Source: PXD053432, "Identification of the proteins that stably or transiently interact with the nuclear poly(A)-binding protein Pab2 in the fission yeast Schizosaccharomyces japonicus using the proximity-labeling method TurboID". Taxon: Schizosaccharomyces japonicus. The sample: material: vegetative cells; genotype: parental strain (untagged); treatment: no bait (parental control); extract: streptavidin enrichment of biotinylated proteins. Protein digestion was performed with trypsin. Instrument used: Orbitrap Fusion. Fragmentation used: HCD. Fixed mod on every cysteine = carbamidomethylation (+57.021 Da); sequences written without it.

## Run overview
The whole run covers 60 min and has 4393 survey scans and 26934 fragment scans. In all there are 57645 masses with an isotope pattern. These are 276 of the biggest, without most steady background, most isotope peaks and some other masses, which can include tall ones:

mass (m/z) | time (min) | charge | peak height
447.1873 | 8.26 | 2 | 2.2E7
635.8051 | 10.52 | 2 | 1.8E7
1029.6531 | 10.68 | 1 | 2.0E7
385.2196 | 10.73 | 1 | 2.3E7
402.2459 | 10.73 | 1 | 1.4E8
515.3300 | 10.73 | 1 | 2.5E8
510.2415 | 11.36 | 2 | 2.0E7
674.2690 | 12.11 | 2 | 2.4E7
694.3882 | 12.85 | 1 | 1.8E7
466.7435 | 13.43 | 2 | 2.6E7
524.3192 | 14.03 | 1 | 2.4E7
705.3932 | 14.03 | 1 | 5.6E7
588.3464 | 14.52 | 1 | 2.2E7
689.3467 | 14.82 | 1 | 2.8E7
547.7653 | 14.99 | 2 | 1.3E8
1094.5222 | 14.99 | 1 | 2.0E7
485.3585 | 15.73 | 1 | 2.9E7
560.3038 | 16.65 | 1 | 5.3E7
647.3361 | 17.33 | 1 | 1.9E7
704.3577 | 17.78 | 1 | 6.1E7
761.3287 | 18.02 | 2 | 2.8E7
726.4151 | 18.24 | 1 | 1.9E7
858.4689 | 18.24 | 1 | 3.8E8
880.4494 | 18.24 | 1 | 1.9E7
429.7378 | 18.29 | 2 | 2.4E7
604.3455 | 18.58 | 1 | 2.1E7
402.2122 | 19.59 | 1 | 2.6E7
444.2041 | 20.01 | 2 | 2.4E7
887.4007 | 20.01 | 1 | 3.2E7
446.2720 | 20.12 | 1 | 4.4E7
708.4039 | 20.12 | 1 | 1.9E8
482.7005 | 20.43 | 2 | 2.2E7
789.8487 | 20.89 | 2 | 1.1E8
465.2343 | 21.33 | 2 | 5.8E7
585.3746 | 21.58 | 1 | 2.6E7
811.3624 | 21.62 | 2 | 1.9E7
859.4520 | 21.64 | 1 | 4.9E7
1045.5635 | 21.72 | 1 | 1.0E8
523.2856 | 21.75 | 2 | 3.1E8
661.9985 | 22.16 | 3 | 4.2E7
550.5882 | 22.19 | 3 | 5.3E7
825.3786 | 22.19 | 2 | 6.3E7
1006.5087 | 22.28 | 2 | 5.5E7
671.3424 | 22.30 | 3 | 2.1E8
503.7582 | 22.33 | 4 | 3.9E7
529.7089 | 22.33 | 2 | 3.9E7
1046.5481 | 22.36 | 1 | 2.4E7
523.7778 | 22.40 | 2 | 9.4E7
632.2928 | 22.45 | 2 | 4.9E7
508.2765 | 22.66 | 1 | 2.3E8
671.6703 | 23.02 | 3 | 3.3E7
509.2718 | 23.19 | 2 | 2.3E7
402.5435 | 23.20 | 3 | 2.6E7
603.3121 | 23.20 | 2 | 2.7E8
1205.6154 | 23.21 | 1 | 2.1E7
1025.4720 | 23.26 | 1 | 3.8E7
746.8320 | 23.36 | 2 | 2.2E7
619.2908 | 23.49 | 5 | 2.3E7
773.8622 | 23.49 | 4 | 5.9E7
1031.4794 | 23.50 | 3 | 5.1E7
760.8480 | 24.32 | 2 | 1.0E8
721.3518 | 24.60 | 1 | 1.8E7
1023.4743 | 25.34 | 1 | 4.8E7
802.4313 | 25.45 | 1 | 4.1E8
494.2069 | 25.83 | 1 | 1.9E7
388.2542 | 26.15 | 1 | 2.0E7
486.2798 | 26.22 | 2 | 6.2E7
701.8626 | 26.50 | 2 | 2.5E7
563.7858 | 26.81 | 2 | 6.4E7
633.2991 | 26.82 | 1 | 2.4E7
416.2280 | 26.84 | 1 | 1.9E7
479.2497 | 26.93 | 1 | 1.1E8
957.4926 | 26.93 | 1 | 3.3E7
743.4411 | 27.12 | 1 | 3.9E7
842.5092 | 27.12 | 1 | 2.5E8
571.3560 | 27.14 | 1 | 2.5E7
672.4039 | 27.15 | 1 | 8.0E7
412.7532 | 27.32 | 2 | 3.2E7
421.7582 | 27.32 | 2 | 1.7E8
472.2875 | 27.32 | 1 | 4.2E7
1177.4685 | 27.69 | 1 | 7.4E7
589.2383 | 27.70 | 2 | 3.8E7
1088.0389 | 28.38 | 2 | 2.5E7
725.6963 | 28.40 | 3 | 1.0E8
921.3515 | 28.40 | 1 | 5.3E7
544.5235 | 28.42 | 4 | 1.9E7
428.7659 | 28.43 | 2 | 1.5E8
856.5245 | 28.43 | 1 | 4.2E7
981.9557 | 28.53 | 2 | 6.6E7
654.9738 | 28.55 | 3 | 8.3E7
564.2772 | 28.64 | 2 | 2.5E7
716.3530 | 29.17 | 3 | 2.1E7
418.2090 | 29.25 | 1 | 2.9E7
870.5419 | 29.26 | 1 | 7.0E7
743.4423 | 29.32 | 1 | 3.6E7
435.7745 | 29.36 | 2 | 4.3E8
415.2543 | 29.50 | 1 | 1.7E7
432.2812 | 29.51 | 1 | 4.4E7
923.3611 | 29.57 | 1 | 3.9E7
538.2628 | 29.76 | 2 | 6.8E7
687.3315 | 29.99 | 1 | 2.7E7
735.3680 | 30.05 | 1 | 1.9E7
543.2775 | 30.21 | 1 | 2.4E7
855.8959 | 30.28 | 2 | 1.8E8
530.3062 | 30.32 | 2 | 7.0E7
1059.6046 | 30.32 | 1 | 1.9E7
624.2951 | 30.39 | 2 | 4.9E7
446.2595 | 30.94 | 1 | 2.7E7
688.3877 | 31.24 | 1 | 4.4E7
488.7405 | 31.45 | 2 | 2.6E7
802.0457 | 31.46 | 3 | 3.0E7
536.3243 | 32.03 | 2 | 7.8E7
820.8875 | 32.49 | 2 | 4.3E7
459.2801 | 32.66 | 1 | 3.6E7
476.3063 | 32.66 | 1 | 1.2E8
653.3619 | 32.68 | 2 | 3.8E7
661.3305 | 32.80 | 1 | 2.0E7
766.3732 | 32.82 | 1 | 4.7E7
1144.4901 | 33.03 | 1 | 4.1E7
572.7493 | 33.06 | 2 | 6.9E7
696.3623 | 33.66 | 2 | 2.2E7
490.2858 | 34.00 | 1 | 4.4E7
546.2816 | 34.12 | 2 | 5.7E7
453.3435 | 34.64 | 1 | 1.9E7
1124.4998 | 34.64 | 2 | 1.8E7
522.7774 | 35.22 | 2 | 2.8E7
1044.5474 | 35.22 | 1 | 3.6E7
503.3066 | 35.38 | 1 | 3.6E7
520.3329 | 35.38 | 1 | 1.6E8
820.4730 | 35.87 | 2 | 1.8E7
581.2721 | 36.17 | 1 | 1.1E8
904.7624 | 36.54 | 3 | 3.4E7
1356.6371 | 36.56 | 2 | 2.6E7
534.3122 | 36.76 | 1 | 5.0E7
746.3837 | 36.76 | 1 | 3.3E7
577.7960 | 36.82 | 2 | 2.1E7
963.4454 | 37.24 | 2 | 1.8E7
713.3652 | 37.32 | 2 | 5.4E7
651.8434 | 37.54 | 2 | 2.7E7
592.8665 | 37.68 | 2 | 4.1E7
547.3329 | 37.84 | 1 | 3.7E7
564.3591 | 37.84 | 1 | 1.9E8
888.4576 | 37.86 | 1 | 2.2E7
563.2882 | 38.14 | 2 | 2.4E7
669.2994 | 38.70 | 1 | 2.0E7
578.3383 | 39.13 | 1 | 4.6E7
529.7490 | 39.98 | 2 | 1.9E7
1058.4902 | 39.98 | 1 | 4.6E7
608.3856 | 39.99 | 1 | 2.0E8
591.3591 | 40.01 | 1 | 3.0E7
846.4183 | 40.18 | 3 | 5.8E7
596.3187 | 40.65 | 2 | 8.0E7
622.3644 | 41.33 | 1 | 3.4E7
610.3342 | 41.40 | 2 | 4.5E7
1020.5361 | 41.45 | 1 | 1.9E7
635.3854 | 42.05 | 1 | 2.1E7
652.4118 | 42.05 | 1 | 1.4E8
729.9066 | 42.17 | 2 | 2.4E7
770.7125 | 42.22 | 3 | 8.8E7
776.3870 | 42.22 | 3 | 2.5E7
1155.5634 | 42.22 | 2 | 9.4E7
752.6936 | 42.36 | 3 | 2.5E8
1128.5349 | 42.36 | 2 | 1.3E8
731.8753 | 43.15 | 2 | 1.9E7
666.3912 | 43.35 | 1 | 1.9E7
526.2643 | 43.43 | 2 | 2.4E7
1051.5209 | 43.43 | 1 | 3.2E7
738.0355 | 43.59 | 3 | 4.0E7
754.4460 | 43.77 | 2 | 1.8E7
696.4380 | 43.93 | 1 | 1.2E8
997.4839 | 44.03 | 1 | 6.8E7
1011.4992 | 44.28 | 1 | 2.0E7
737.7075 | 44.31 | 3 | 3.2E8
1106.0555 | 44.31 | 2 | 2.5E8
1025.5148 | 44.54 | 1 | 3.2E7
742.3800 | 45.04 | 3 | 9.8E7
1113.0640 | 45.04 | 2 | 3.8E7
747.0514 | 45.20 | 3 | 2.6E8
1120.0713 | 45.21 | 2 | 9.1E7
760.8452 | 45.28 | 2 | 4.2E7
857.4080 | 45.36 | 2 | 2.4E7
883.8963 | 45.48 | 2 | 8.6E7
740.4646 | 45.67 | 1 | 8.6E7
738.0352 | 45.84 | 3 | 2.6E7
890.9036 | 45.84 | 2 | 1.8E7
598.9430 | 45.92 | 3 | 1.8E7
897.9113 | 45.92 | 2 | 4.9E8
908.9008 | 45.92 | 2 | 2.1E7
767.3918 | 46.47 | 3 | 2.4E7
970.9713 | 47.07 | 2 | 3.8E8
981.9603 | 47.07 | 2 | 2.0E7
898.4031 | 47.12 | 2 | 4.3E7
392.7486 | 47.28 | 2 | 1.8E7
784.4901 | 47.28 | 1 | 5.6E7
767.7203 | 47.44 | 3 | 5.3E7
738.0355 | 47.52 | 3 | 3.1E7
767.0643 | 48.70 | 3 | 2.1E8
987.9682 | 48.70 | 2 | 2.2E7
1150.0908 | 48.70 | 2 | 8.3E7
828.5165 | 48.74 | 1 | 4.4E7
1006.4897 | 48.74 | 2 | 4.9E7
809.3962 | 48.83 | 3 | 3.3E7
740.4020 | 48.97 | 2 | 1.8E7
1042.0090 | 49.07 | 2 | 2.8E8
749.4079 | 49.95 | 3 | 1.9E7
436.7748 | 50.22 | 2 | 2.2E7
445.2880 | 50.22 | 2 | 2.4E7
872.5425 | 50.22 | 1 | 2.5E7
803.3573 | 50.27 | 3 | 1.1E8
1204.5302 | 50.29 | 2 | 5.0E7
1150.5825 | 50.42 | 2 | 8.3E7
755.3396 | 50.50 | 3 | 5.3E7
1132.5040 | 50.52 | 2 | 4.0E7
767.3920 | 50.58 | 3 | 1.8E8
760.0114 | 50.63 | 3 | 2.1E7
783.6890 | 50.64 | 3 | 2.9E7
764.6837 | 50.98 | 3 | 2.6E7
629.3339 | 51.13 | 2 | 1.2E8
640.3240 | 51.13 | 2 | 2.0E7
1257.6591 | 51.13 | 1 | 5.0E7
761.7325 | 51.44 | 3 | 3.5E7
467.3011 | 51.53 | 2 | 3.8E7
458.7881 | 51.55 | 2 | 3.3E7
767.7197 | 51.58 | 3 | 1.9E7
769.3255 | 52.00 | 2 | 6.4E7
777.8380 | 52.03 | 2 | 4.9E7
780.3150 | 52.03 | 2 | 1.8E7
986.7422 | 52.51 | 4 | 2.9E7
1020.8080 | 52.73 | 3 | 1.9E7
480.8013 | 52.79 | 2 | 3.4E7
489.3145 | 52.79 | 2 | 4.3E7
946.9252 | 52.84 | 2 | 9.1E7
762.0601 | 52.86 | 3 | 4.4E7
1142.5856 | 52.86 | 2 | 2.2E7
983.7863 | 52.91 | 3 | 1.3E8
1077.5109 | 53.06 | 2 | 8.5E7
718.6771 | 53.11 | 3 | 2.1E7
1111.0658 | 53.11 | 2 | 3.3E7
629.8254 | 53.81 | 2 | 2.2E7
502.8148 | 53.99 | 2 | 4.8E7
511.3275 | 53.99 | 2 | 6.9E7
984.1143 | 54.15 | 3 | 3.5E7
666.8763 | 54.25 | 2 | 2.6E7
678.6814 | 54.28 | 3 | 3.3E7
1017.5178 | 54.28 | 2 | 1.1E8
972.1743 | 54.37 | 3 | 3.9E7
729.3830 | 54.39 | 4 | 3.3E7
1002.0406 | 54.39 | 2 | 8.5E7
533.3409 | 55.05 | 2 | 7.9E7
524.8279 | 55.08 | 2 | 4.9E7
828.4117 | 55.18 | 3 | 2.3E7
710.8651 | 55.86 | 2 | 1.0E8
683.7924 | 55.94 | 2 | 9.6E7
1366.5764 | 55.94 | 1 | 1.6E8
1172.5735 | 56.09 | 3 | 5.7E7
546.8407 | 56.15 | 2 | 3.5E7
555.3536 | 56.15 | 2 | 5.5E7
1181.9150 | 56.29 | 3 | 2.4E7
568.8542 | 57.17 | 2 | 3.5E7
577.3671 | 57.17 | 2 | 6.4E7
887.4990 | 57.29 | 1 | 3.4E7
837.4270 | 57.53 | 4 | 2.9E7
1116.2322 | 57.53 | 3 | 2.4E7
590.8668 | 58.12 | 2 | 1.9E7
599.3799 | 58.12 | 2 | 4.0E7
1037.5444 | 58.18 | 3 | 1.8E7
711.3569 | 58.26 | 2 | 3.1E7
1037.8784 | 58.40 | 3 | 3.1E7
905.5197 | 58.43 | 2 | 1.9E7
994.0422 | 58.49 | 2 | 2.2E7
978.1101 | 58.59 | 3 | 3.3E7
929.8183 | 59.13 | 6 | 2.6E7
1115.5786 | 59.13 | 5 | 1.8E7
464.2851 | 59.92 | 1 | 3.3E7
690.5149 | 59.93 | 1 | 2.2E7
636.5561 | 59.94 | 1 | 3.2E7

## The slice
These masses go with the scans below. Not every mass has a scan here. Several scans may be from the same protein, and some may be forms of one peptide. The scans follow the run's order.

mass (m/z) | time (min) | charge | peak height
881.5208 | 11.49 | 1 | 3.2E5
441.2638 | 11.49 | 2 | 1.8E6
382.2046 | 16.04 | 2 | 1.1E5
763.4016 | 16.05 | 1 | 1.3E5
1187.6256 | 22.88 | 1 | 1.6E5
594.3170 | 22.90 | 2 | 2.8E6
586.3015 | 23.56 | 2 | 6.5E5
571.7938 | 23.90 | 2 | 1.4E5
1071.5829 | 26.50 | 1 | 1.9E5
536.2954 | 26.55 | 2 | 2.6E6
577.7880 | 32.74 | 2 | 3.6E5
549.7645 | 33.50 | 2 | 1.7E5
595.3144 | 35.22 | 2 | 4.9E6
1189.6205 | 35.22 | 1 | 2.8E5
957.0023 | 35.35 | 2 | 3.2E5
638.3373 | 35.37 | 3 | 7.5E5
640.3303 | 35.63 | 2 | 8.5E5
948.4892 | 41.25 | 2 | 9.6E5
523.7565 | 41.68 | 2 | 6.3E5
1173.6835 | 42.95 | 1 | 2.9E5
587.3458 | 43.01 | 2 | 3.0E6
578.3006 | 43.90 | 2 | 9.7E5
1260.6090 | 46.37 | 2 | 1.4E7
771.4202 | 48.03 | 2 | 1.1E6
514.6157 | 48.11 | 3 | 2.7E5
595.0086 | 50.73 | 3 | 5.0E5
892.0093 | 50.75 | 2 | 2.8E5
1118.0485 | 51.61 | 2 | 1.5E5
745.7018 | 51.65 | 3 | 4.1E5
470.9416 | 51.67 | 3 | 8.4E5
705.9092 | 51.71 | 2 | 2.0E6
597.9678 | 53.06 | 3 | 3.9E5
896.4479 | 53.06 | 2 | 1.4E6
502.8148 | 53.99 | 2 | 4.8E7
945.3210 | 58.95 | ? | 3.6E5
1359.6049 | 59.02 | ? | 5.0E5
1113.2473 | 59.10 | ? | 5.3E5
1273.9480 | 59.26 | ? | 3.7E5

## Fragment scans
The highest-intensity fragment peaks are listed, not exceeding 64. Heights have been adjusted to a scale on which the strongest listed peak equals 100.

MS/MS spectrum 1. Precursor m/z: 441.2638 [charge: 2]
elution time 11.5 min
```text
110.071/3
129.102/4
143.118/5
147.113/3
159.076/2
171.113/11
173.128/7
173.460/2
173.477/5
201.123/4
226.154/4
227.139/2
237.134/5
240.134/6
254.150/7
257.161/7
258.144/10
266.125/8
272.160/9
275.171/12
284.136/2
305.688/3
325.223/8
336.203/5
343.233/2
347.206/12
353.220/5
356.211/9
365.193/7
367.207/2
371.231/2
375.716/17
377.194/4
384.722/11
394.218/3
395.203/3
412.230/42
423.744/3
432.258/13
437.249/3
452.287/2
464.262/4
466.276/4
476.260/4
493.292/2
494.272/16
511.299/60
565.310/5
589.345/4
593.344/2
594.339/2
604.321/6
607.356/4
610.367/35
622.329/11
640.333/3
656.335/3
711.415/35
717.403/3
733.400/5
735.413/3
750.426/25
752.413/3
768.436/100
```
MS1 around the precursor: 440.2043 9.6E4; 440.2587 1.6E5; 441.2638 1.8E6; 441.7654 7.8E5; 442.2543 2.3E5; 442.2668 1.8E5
Fragment matches: y1 147.113, y2 275.171, y3 412.230, y4 511.299, y5 610.367, y5^2+ 305.688, y6 711.415, y6^2+ 356.211, y7 768.436, y7^2+ 384.722, b2 171.113, b3 272.160, b4 371.231, b6 607.356, b7 735.413, y1-H2O 129.102, y2-H2O 257.161, y2-NH3 258.144, y3-H2O 394.218, y3-NH3 395.203, y4-H2O 493.292, y4-NH3 494.272, y5-NH3 593.344, y6-H2O^2+ 347.206, y7-H2O 750.426, y7-H2O^2+ 375.716, b3-H2O 254.150, b4-H2O 353.220, b5-H2O 452.287, b6-H2O 589.345, b7-H2O 717.403, a2 143.118, a4 343.233, precursor-H2O^2+ 432.258, int. GT 159.076, int. TV-CO 173.128, int. TV 201.123, int. VH 237.134, int. HQ 266.125, int. VVH 336.203, int. VHQ 365.193, int. TVVH 437.249, int. VVHQ 464.262, imm(H) 110.071
Interpretation: LGTVVHQK - 99%
From: 60S ribosomal protein L8 (rpl8, B6JVX1)

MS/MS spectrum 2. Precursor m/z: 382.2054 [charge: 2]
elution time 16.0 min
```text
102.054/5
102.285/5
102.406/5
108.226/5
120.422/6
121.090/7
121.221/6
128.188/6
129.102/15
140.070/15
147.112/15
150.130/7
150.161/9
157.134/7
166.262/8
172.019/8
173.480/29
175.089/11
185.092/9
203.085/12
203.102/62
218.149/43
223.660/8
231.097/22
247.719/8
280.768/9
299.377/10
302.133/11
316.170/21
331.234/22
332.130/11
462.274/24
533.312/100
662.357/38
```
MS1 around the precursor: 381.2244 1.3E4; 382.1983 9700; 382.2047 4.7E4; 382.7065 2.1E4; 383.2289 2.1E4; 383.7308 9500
Fragment matches: y1 147.112, y2 218.149, y3 331.234, y4 462.274, y5 533.312, y6 662.357, b2 231.097, b3 302.133, y1-H2O 129.102, a2 203.102, int. AM-CO 175.089, int. AM 203.085, int. AML 316.170, int. EAM 332.130, imm(E) 102.054
Interpretation: TEAMLAK - 99%
From: 60S ribosomal protein L8 (rpl8, B6JVX1)

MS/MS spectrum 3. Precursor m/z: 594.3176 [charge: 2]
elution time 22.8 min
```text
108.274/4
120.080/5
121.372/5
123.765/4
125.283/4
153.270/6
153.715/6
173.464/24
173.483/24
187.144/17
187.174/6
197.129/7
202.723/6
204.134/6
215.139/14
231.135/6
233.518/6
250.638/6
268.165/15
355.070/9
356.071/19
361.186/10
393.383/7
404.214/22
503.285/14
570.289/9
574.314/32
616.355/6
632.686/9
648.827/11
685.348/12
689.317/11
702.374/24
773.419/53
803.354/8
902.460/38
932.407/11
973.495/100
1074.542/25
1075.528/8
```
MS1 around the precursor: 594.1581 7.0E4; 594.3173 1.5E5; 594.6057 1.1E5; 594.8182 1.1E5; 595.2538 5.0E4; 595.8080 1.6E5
Fragment matches: y2 204.134, y4 404.214, y5 503.285, y6 574.314, y7 702.374, y8 773.419, y9 902.460, y10 973.495, y11 1074.542, b2 215.139, b7 685.348, b2-H2O 197.129, b3-H2O 268.165, a2 187.144
Interpretation: LTAEAQAVAEGK - 99%
From: 60S ribosomal protein L8 (rpl8, B6JVX1)

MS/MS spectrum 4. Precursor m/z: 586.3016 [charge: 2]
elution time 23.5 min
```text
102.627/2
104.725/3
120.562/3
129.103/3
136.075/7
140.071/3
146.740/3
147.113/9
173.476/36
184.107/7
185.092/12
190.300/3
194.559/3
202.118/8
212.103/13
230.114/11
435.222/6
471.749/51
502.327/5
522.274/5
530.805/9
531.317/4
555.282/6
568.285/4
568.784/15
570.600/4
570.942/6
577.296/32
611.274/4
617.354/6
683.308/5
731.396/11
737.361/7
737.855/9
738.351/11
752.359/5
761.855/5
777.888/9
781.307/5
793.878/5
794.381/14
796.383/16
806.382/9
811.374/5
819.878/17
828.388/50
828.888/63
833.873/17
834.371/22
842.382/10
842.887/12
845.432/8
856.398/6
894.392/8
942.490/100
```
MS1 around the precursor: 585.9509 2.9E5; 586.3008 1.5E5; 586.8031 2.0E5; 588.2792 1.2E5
Fragment matches: y1 147.113, y4 502.327, y5 617.354, y6 731.396, y7 845.432, y8 942.490, y8^2+ 471.749, y9^2+ 522.274, b2 230.114, y1-H2O 129.103, b2-H2O 212.103, b7-H2O 781.307, b8-H2O 894.392, a2 202.118, precursor-H2O^2+ 577.296
Interpretation: QTPNNDELLK - 99%
From: Acyl-coenzyme A binding protein (acb1, B6JXZ8)

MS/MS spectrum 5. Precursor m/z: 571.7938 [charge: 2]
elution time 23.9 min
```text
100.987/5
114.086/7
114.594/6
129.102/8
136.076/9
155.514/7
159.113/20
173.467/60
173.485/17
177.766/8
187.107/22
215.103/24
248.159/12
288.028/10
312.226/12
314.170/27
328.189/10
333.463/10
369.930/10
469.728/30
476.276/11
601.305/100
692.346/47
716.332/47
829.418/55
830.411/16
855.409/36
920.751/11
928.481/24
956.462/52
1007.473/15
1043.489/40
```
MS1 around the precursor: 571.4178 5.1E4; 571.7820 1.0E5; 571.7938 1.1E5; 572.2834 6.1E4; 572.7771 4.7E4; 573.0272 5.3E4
Fragment matches: y5 601.305, y6 716.332, y7 829.418, y8 928.481, b2 215.103, b3 314.170, a2 187.107, int. VVI 312.226, int. VID 328.189
Interpretation: DVVIDPQSNR - 90%
From: Aconitate hydratase, mitochondrial (aco1, B6K4M6)

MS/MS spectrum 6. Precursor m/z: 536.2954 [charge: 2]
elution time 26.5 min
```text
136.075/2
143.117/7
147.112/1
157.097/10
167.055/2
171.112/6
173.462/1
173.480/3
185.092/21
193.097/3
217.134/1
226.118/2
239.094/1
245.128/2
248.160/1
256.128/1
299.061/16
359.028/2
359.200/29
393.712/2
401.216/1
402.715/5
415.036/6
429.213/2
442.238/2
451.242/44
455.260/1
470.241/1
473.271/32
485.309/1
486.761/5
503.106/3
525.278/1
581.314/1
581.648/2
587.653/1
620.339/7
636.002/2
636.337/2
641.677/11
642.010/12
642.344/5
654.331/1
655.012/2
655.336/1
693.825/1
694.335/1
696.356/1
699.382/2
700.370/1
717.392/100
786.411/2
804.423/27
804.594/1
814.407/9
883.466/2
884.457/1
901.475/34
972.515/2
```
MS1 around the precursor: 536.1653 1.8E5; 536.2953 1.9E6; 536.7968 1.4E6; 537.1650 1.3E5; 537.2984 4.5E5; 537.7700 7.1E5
Fragment matches: y1 147.112, y2 248.160, y4 473.271, y5 620.339, y6 717.392, y6^2+ 359.200, y7 804.423, y7^2+ 402.715, y8 901.475, y8^2+ 451.242, y9 972.515, y9^2+ 486.761, b2 171.112, y4-H2O 455.260, y6-H2O 699.382, y6-NH3 700.370, y7-H2O 786.411, y7-H2O^2+ 393.712, y8-H2O 883.466, y8-NH3 884.457, y8-H2O^2+ 442.238, a2 143.117, int. PS-CO 157.097, int. PS 185.092, int. PF-CO 217.134, int. PQ 226.118, int. PF 245.128, int. APS 256.128, int. PSPF 429.213, int. PFPQ 470.241
Interpretation: VAPSPFPQTK - 99%
From: 60S ribosomal protein L8 (rpl8, B6JVX1)

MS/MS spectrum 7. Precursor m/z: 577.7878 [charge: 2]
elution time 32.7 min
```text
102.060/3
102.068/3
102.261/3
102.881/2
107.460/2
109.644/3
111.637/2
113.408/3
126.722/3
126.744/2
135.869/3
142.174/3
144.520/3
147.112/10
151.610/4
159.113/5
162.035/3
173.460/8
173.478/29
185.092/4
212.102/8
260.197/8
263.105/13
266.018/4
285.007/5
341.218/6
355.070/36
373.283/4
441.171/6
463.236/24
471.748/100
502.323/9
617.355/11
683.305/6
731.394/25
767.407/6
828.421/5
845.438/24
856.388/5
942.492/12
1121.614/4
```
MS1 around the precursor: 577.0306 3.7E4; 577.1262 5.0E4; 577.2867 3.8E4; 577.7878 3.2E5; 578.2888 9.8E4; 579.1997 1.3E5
Relative to scan 4, the neutral mass is about 17.03 Da lighter. The peaks in common include scan 4's y1, y4, y5, y6, y7, y8 and y8^2+.
Fragment matches: y1 147.112, y2 260.197, y3 373.283, y4 502.323, y5 617.355, y6 731.394, y7 845.438, y8 942.492, y8^2+ 471.748, y7-NH3 828.421, y8-NH3^2+ 463.236, a2 185.092, int. PN 212.102, int. PNND 441.171, int. PNNDEL 683.305
Interpretation: (pyro)-QTPNNDELLK - 99%
From: Acyl-coenzyme A binding protein (acb1, B6JXZ8)

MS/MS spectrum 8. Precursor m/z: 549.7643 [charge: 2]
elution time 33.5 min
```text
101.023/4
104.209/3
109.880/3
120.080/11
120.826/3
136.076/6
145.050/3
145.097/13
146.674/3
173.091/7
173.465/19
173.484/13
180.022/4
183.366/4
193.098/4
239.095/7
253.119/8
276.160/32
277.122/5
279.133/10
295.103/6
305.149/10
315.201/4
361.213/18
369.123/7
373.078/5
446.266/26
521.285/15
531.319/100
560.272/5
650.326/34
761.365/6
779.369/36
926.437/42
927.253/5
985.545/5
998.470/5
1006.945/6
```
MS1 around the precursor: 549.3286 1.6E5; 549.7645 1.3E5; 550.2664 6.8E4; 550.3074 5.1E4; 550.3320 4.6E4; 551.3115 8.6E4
Fragment matches: y4 521.285, y5 650.326, y6 779.369, y7 926.437, b2 173.091, y6-H2O 761.365, a2 145.097, imm(F) 120.080
Interpretation: TAFEEFQAR - 99%
From: SGT2 family TPR repeat protein (sgt2, B6JY37)

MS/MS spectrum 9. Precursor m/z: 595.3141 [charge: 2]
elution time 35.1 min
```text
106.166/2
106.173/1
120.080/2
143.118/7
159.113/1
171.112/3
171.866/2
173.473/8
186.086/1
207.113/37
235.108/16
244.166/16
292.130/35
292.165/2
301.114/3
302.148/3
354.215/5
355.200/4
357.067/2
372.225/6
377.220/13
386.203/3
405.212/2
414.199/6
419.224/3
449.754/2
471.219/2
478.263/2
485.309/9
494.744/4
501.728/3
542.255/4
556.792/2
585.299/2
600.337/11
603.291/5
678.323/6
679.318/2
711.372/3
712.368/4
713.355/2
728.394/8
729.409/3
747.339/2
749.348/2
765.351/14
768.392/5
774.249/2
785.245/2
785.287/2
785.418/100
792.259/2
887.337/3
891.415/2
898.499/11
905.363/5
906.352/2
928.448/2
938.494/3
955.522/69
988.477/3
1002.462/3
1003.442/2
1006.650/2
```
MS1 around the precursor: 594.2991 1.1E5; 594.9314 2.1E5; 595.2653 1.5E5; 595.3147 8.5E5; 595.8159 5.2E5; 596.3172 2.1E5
Fragment matches: y2 244.166, y3 372.225, y4 485.309, y5 600.337, y6 728.394, y7 785.418, y8 898.499, y8^2+ 449.754, y9 955.522, y9^2+ 478.263, b2 235.108, b3 292.130, b4 405.212, y3-H2O 354.215, y3-NH3 355.200, y6-NH3 711.372, y7-NH3 768.392, y9-NH3 938.494, b9-H2O 928.448, a2 207.113, a4 377.220, int. GI-CO 143.118, int. GI 171.112, int. GQ 186.086, int. GQD 301.114, int. IGQD 414.199, imm(F) 120.080
Interpretation: SFGIGQDIQPK - 99%
From: 60S ribosomal protein L8 (rpl8, B6JVX1)

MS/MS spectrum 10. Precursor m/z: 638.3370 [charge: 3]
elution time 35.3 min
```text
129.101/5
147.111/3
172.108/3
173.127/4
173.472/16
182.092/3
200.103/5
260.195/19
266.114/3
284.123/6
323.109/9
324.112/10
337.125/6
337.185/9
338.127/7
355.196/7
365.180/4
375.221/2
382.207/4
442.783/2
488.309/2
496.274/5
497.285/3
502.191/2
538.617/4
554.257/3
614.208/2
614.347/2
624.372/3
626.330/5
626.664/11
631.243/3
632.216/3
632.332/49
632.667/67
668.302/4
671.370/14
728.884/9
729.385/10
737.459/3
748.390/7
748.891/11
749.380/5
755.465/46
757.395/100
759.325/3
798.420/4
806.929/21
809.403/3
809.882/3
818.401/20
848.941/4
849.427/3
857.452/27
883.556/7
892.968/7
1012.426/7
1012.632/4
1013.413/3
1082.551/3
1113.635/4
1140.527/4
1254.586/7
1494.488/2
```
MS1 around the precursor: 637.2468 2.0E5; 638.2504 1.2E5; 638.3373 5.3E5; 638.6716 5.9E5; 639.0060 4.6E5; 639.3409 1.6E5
Fragment matches: y1 147.111, y2 260.195, y3 375.221, y4 488.309, y7 755.465, y8 883.556, y10 1113.635, y11^2+ 614.347, y12^2+ 671.370, y13^2+ 728.884, y14^2+ 757.395, y15^2+ 806.929, y16^2+ 857.452, y17^2+ 892.968, b2 200.103, y1-H2O 129.101, y7-H2O 737.459, y14-H2O^2+ 748.390, y14-NH3^2+ 748.891, y15-NH3^2+ 798.420, y16-NH3^2+ 848.941, b2-H2O 182.092, b3-NH3 284.123, b4-H2O 382.207, b6-H2O 554.257, b7-H2O 668.302, b10-H2O 1012.426, b10-NH3 1013.413, b11-H2O 1140.527, b16-H2O^2+ 818.401, a2 172.108, precursor-H2O^3+ 632.332, precursor-NH3^3+ 632.667, int. EKP-H2O 337.185, int. EKP 355.196, int. PGLLD 496.274, y13^2+ isotope 729.385
Interpretation: QATVGDNNTEKPGLLDLK - 99%
From: Acyl-coenzyme A binding protein (acb1, B6JXZ8)

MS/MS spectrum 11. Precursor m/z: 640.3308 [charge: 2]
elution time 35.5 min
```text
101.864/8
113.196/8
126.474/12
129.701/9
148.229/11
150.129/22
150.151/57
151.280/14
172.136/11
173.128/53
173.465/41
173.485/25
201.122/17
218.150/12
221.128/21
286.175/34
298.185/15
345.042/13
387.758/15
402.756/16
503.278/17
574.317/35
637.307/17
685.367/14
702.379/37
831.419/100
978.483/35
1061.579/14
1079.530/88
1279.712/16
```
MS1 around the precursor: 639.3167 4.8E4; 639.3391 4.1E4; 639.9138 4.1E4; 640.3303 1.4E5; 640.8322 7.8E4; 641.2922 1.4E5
Fragment matches: y2 218.150, y5 503.278, y6 574.317, y7 702.379, y8 831.419, y9 978.483, y10 1079.530, b2 201.122, a2 173.128
Interpretation: SITFEQAAVDAK - 99%
From: Acyl-coenzyme A binding protein (acb1, B6JXZ8)

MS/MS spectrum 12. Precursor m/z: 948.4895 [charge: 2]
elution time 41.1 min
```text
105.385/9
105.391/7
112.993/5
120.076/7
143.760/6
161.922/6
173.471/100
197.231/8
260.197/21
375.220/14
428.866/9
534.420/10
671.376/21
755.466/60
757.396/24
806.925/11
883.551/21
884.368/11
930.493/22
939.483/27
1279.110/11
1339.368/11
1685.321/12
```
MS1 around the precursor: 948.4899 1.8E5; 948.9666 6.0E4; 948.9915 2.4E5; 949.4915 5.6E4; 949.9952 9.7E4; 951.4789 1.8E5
Against scan 10, the neutral mass is about 17.02 Da lighter. The peaks in common include scan 10's y2, y3, y7, y8, y12^2+, y14^2+ and y15^2+.
Fragment matches: y2 260.197, y3 375.220, y7 755.466, y8 883.551, y12^2+ 671.376, y14^2+ 757.396, y15^2+ 806.925, b9 884.368, precursor-H2O^2+ 939.483
Interpretation: (pyro)-QATVGDNNTEKPGLLDLK - 90%
From: Acyl-coenzyme A binding protein (acb1, B6JXZ8)

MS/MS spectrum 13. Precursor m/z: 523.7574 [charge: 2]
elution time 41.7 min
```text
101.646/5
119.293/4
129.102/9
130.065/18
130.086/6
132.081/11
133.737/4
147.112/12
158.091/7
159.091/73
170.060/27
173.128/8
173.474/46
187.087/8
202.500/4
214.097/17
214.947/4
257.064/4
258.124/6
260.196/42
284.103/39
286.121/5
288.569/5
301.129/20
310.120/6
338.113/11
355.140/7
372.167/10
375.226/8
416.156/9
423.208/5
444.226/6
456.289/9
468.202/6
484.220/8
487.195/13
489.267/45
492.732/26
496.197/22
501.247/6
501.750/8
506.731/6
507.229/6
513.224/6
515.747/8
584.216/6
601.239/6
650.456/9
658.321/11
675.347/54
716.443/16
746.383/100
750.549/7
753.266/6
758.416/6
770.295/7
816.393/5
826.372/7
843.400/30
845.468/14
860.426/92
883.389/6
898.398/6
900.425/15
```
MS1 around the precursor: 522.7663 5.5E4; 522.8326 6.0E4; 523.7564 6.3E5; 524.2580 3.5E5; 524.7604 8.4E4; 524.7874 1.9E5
Fragment matches: y1 147.112, y2 260.196, y3 375.226, y4 489.267, y5 675.347, y6 746.383, y7 860.426, b2 301.129, b3 372.167, y1-H2O 129.102, y1-NH3 130.086, y5-NH3 658.321, y7-NH3 843.400, b2-NH3 284.103, b3-NH3 355.140, b6-NH3 770.295, int. AW 258.124, int. WND 416.156, int. AWND 487.195, imm(W) 159.091
Interpretation: WNAWNDLK - 99%
From: Acyl-coenzyme A binding protein (acb1, B6JXZ8)

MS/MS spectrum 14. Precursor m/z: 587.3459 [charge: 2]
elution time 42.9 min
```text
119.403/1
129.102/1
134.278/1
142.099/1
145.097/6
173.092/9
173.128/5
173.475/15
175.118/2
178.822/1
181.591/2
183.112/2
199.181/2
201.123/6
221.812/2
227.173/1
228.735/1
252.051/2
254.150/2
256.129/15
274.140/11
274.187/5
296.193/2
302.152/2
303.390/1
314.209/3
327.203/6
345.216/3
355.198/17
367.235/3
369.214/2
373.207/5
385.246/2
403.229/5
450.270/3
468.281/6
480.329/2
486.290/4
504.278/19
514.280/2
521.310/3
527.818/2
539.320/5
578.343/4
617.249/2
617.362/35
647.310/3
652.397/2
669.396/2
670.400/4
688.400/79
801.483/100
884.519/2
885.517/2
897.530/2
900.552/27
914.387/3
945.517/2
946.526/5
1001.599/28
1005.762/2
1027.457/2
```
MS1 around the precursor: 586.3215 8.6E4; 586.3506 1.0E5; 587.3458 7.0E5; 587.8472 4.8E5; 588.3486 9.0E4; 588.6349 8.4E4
Fragment matches: y1 175.118, y2 274.187, y3 403.229, y4 504.278, y5 617.362, y6 688.400, y7 801.483, y8 900.552, y9 1001.599, b2 173.092, b3 274.140, b4 373.207, b5 486.290, y10-H2O^2+ 527.818, b3-H2O 256.129, b4-H2O 355.198, b5-H2O 468.281, b6-H2O 539.320, b7-H2O 652.397, a2 145.097, a4 345.216, precursor-H2O^2+ 578.343, int. TV-CO 173.128, int. TV-H2O 183.112, int. TV 201.123, int. TVL 314.209, int. ATVL 385.246
Interpretation: TATVLALTEVR - 99%
From: 60S ribosomal protein L8 (rpl8, B6JVX1)

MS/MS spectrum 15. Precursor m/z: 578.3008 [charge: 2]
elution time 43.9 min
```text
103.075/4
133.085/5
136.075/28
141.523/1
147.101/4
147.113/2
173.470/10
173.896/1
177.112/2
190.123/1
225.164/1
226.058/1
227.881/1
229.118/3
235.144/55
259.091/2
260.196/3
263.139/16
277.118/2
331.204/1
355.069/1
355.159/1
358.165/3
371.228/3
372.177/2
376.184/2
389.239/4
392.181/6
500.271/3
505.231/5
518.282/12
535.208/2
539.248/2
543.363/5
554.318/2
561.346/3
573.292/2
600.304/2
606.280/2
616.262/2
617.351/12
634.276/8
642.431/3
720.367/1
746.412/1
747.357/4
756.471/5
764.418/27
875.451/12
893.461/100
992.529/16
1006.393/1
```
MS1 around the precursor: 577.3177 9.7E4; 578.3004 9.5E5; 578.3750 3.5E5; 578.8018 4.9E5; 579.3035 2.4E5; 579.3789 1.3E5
Fragment matches: y1 147.113, y2 260.196, y3 389.239, y4 518.282, y5 617.351, y6 764.418, y7 893.461, y8 992.529, b2 263.139, b3 392.181, b4 539.248, y3-H2O 371.228, y4-H2O 500.271, y6-H2O 746.412, y7-H2O 875.451, a2 235.144, int. VE 229.118, int. EE 259.091, int. EF 277.118, int. EEL 372.177, int. VEF 376.184, int. EFVE 505.231, imm(Y) 136.075
Interpretation: YVEFVEELK - 99%
From: Acyl-coenzyme A binding protein (acb1, B6JXZ8)

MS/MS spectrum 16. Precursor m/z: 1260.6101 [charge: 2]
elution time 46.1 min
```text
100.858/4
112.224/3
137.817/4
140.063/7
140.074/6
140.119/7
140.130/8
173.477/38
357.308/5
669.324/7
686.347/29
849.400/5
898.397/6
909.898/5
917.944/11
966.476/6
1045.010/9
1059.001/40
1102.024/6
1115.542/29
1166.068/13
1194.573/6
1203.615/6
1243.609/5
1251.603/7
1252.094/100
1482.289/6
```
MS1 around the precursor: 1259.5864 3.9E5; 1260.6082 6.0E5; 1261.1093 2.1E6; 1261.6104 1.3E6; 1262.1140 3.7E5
Fragment matches: -
Interpretation: no peptide assigned

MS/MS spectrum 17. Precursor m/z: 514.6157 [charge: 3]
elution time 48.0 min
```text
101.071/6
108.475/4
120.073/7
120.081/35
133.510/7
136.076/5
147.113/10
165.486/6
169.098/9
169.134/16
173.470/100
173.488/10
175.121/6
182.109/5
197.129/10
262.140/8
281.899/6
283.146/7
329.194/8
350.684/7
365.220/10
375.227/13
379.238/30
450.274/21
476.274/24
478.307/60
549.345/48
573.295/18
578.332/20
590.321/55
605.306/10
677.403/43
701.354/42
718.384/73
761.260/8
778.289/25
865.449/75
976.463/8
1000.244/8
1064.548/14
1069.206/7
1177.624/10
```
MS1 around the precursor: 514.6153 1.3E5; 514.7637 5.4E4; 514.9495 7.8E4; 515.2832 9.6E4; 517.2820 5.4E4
Fragment matches: y1 147.113, y2 262.140, y3 375.227, y4 476.274, y5 590.321, y6 718.384, y7 865.449, y9 1064.548, y10 1177.624, b2 197.129, b4 365.220, b5 478.307, b6 549.345, b7 677.403, y5-NH3 573.295, y6-NH3 701.354, y6-H2O^2+ 350.684, y8-NH3 976.463, a2 169.134, int. PA 169.098, int. PPAI 379.238, int. PPAIA 450.274, int. PPAIAQ 578.332, imm(Q) 101.071, imm(F) 120.081
Interpretation: VPPAIAQFQNTLDK - 99%
From: 60S ribosomal protein L8 (rpl8, B6JVX1)

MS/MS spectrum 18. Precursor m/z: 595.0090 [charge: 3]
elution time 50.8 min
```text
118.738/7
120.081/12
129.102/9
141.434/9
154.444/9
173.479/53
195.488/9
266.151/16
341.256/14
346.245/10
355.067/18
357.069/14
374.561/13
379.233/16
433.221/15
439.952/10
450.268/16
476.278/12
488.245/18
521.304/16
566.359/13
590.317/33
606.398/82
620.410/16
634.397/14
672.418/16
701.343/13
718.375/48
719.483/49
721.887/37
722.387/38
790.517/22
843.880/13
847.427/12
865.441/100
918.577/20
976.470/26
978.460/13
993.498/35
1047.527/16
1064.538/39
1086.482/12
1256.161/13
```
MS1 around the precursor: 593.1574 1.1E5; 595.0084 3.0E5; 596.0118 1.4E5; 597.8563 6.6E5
Against scan 17, this peptide measures about 241.18 Da heavier. The peaks in common include scan 17's y4, y5, y6, y7 and y9. Shifted by that mass: that scan's b4 to 606.398 (b6 here), b5 to 719.483 (b7 here), b6 to 790.517 (b8 here), b7 to 918.577 (b9 here).
Fragment matches: y4 476.278, y5 590.317, y6 718.375, y7 865.441, y7^2+ 433.221, y8 993.498, y9 1064.538, y13^2+ 721.887, b3 341.256, b6 606.398, b7 719.483, b8 790.517, b9 918.577, y1-H2O 129.102, y6-NH3 701.343, y7-H2O 847.427, y8-NH3 976.470, y8-H2O^2+ 488.245, int. PPA 266.151, int. PPAI 379.233, int. PPAIA 450.268, imm(F) 120.081, y13^2+ isotope 722.387
Interpretation: LKVPPAIAQFQNTLDK - 99%
From: 60S ribosomal protein L8 (rpl8, B6JVX1)

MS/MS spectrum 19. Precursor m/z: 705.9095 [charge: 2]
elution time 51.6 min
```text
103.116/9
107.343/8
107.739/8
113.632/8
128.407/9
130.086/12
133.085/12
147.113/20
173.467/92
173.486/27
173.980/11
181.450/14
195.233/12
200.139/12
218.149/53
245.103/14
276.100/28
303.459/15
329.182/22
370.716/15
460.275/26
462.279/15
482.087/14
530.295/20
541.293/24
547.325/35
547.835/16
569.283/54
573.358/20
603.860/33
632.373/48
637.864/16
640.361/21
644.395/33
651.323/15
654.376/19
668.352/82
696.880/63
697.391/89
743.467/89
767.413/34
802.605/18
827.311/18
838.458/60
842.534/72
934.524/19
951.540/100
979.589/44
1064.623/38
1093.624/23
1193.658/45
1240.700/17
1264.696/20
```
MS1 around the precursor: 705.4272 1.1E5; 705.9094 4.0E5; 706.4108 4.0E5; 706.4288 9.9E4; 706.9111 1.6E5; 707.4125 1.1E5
Fragment matches: y1 147.113, y2 218.149, y4 460.275, y5 573.358, y6 644.395, y7 743.467, y8 842.534, y9 979.589, y10 1093.624, y10^2+ 547.325, y11^2+ 603.860, y12^2+ 632.373, b5 569.283, b6 668.352, b7 767.413, b8 838.458, b9 951.540, b10 1064.623, b11 1193.658, b12 1264.696, y1-NH3 130.086, y2-H2O 200.139, y3-H2O 329.182, b6-NH3 651.323, b9-NH3 934.524, precursor-NH3^2+ 697.391
Interpretation: FGLNHVVALIEAK - 99%
From: 60S ribosomal protein L8 (rpl8, B6JVX1)

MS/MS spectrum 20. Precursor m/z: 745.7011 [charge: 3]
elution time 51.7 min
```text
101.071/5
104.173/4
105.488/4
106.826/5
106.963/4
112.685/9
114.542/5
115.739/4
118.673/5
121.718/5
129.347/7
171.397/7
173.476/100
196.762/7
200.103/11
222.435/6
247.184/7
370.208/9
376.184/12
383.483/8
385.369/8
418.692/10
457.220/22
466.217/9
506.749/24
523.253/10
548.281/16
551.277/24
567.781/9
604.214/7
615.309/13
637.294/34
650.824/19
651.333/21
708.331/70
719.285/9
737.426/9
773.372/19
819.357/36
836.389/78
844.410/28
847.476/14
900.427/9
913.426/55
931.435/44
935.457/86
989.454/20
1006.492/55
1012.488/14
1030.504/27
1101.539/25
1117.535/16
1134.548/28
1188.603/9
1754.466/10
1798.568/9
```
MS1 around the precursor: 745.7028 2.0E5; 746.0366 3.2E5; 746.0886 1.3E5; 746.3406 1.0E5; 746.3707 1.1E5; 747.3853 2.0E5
Fragment matches: y3 376.184, y4 523.253, y5 637.294, y6 708.331, y7 836.389, y7^2+ 418.692, y8 935.457, y9 1006.492, y10 1134.548, y10^2+ 567.781, b7 773.372, b8 844.410, b9 931.435, b9^2+ 466.217, b10 1030.504, b11 1101.539, b11^2+ 551.277, b12^2+ 615.309, b13^2+ 650.824, y7-NH3 819.357, y9-NH3 989.454, y10-NH3 1117.535, b9-H2O 913.426, b9-H2O^2+ 457.220, b10-H2O 1012.488, b10-H2O^2+ 506.749, int. AQ 200.103, int. VAQA 370.208, imm(Q) 101.071
Interpretation: AEDKSELASVAQAVQANFNDK - 99%
From: 60S ribosomal protein L8 (rpl8, B6JVX1)

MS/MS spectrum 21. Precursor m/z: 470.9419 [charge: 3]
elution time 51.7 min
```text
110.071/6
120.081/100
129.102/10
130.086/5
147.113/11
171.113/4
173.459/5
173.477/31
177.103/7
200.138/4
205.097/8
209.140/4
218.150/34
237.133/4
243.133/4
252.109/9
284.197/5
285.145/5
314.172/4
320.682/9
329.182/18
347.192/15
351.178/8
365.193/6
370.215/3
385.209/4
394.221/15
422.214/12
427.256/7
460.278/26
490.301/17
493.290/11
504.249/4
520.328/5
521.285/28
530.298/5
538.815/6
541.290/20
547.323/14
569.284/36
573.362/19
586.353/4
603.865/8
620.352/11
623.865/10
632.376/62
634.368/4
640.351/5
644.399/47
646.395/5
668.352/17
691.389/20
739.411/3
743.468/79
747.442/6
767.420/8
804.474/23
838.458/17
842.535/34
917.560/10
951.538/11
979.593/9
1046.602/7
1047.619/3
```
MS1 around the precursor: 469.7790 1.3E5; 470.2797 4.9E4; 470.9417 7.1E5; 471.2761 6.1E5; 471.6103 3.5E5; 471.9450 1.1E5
The same neutral mass as scan 19, at another charge and at about the same time. Recurring here: that scan's y5, y6, y7, y8, y9, y10^2+, y11^2+ and y12^2+.
Fragment matches: y1 147.113, y2 218.150, y3 347.192, y4 460.278, y5 573.362, y6 644.399, y7 743.468, y8 842.535, y9 979.593, y9^2+ 490.301, y10^2+ 547.323, y11^2+ 603.865, y12^2+ 632.376, b2 205.097, b5 569.284, b5^2+ 285.145, b6 668.352, b7 767.420, b8 838.458, b9 951.538, y1-H2O 129.102, y1-NH3 130.086, y2-H2O 200.138, y3-H2O 329.182, y12-NH3^2+ 623.865, a2 177.103, a5 541.290, int. GL 171.113, int. HV-CO 209.140, int. HV 237.133, int. IE 243.133, int. NH 252.109, int. VAL 284.197, int. IEA 314.172, int. NHV 351.178, int. LNH 365.193, int. GLNH 422.214, int. ALIE 427.256, imm(H) 110.071, imm(F) 120.081
Interpretation: FGLNHVVALIEAK - 99%
From: 60S ribosomal protein L8 (rpl8, B6JVX1)

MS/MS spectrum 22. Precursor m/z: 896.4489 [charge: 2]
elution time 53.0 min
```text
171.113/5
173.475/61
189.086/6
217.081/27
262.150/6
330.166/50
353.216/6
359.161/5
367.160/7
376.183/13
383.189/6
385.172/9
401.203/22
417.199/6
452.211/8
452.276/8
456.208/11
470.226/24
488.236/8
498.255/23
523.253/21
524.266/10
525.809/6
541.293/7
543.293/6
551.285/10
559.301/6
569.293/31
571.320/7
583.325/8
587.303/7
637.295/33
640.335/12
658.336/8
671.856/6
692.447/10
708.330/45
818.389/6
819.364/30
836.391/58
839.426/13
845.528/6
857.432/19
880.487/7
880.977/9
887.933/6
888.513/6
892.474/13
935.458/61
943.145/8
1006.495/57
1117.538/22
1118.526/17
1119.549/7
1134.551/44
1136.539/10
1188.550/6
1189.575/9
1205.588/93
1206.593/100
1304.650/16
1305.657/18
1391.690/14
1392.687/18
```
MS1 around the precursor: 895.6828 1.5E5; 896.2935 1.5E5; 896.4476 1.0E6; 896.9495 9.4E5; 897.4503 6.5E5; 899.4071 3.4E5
Compared with scan 20, this peptide measures about 443.20 Da lighter. Shared peaks include that scan's y3, y4, y5, y6, y7, y8, y9 and y10. Shifted by that mass: that scan's b7 to 330.166 (b3 here), b8 to 401.203 (b4 here), b9 to 488.236 (b5 here), b10 to 587.303 (b6 here), b11 to 658.336 (b7 here).
Fragment matches: y3 376.183, y4 523.253, y5 637.295, y6 708.330, y7 836.391, y8 935.458, y9 1006.495, y10 1134.551, y11 1205.588, y12 1304.650, y13 1391.690, b2 217.081, b3 330.166, b4 401.203, b5 488.236, b6 587.303, b7 658.336, b9 857.432, y7-NH3 819.364, y10-NH3 1117.538, b4-H2O 383.189, b5-H2O 470.226, b6-H2O 569.293, b7-H2O 640.335, b9-H2O 839.426, a2 189.086, precursor-NH3^2+ 887.933, int. VA 171.113, y11 isotope 1206.593, y12 isotope 1305.657, y13 isotope 1392.687
Interpretation: SELASVAQAVQANFNDK - 99%
From: 60S ribosomal protein L8 (rpl8, B6JVX1)

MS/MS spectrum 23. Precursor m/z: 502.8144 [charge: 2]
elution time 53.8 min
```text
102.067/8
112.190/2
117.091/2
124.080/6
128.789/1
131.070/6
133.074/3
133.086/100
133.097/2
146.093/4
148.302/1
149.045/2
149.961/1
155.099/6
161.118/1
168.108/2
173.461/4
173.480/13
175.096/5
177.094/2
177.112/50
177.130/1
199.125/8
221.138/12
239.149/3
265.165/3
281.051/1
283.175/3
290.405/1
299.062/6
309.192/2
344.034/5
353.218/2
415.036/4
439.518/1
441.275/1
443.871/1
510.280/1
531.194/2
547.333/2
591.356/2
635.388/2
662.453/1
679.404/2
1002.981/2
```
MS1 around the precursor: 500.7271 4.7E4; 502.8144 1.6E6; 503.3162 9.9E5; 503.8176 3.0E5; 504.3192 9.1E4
Fragment matches: -
Interpretation: not identified

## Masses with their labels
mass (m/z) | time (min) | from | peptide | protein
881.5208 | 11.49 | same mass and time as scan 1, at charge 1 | LGTVVHQK | rpl8
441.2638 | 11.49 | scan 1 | LGTVVHQK | rpl8
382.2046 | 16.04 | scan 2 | TEAMLAK | rpl8
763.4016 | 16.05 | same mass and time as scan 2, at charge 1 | TEAMLAK | rpl8
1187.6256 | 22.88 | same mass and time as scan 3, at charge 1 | LTAEAQAVAEGK | rpl8
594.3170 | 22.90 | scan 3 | LTAEAQAVAEGK | rpl8
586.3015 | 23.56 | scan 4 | QTPNNDELLK | acb1
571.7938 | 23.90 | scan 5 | DVVIDPQSNR | aco1
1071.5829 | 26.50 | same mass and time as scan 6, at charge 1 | VAPSPFPQTK | rpl8
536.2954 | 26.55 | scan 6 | VAPSPFPQTK | rpl8
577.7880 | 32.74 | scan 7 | (pyro)-QTPNNDELLK | acb1
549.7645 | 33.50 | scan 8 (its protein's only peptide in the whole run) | TAFEEFQAR | sgt2 (rests on one peptide)
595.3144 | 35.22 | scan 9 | SFGIGQDIQPK | rpl8
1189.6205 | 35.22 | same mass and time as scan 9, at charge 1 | SFGIGQDIQPK | rpl8
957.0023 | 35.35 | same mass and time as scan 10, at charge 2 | QATVGDNNTEKPGLLDLK | acb1
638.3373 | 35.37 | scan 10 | QATVGDNNTEKPGLLDLK | acb1
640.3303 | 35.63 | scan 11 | SITFEQAAVDAK | acb1
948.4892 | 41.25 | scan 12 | (pyro)-QATVGDNNTEKPGLLDLK | acb1
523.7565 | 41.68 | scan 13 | WNAWNDLK | acb1
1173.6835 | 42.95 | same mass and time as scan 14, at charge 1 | TATVLALTEVR | rpl8
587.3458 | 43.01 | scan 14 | TATVLALTEVR | rpl8
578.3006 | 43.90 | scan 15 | YVEFVEELK | acb1
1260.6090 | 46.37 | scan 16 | unknown | -
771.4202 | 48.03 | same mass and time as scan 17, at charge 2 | VPPAIAQFQNTLDK | rpl8
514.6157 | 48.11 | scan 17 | VPPAIAQFQNTLDK | rpl8
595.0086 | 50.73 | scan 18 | LKVPPAIAQFQNTLDK | rpl8
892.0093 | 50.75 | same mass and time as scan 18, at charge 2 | LKVPPAIAQFQNTLDK | rpl8
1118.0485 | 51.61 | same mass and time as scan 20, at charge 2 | AEDKSELASVAQAVQANFNDK | rpl8
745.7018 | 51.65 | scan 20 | AEDKSELASVAQAVQANFNDK | rpl8
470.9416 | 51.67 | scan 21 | FGLNHVVALIEAK | rpl8
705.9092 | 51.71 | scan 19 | FGLNHVVALIEAK | rpl8
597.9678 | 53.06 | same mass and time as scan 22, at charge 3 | SELASVAQAVQANFNDK | rpl8
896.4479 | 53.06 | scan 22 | SELASVAQAVQANFNDK | rpl8
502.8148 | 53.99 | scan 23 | probably a PEG-type polymer or detergent, in a series with steps of C2H4O | -
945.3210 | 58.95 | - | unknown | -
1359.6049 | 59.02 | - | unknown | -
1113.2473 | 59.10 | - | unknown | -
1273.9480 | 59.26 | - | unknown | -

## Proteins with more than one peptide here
- Scans 1, 2, 3, 6, 9, 14, 17, 18, 19, 20, 21 and 22: 11 peptides of 60S ribosomal protein L8 (rpl8, B6JVX1). These scans cover residues 8-17, 34-44, 70-85, 110-121, 135-147, 187-226 and 243-249 of its 260 residues.
- Scans 4, 7, 10, 11, 12, 13 and 15: 5 peptides of Acyl-coenzyme A binding protein (acb1, B6JXZ8). These scans cover residues 52-63, 67-76, 83-100, 105-112 and 123-131 of its 137 residues.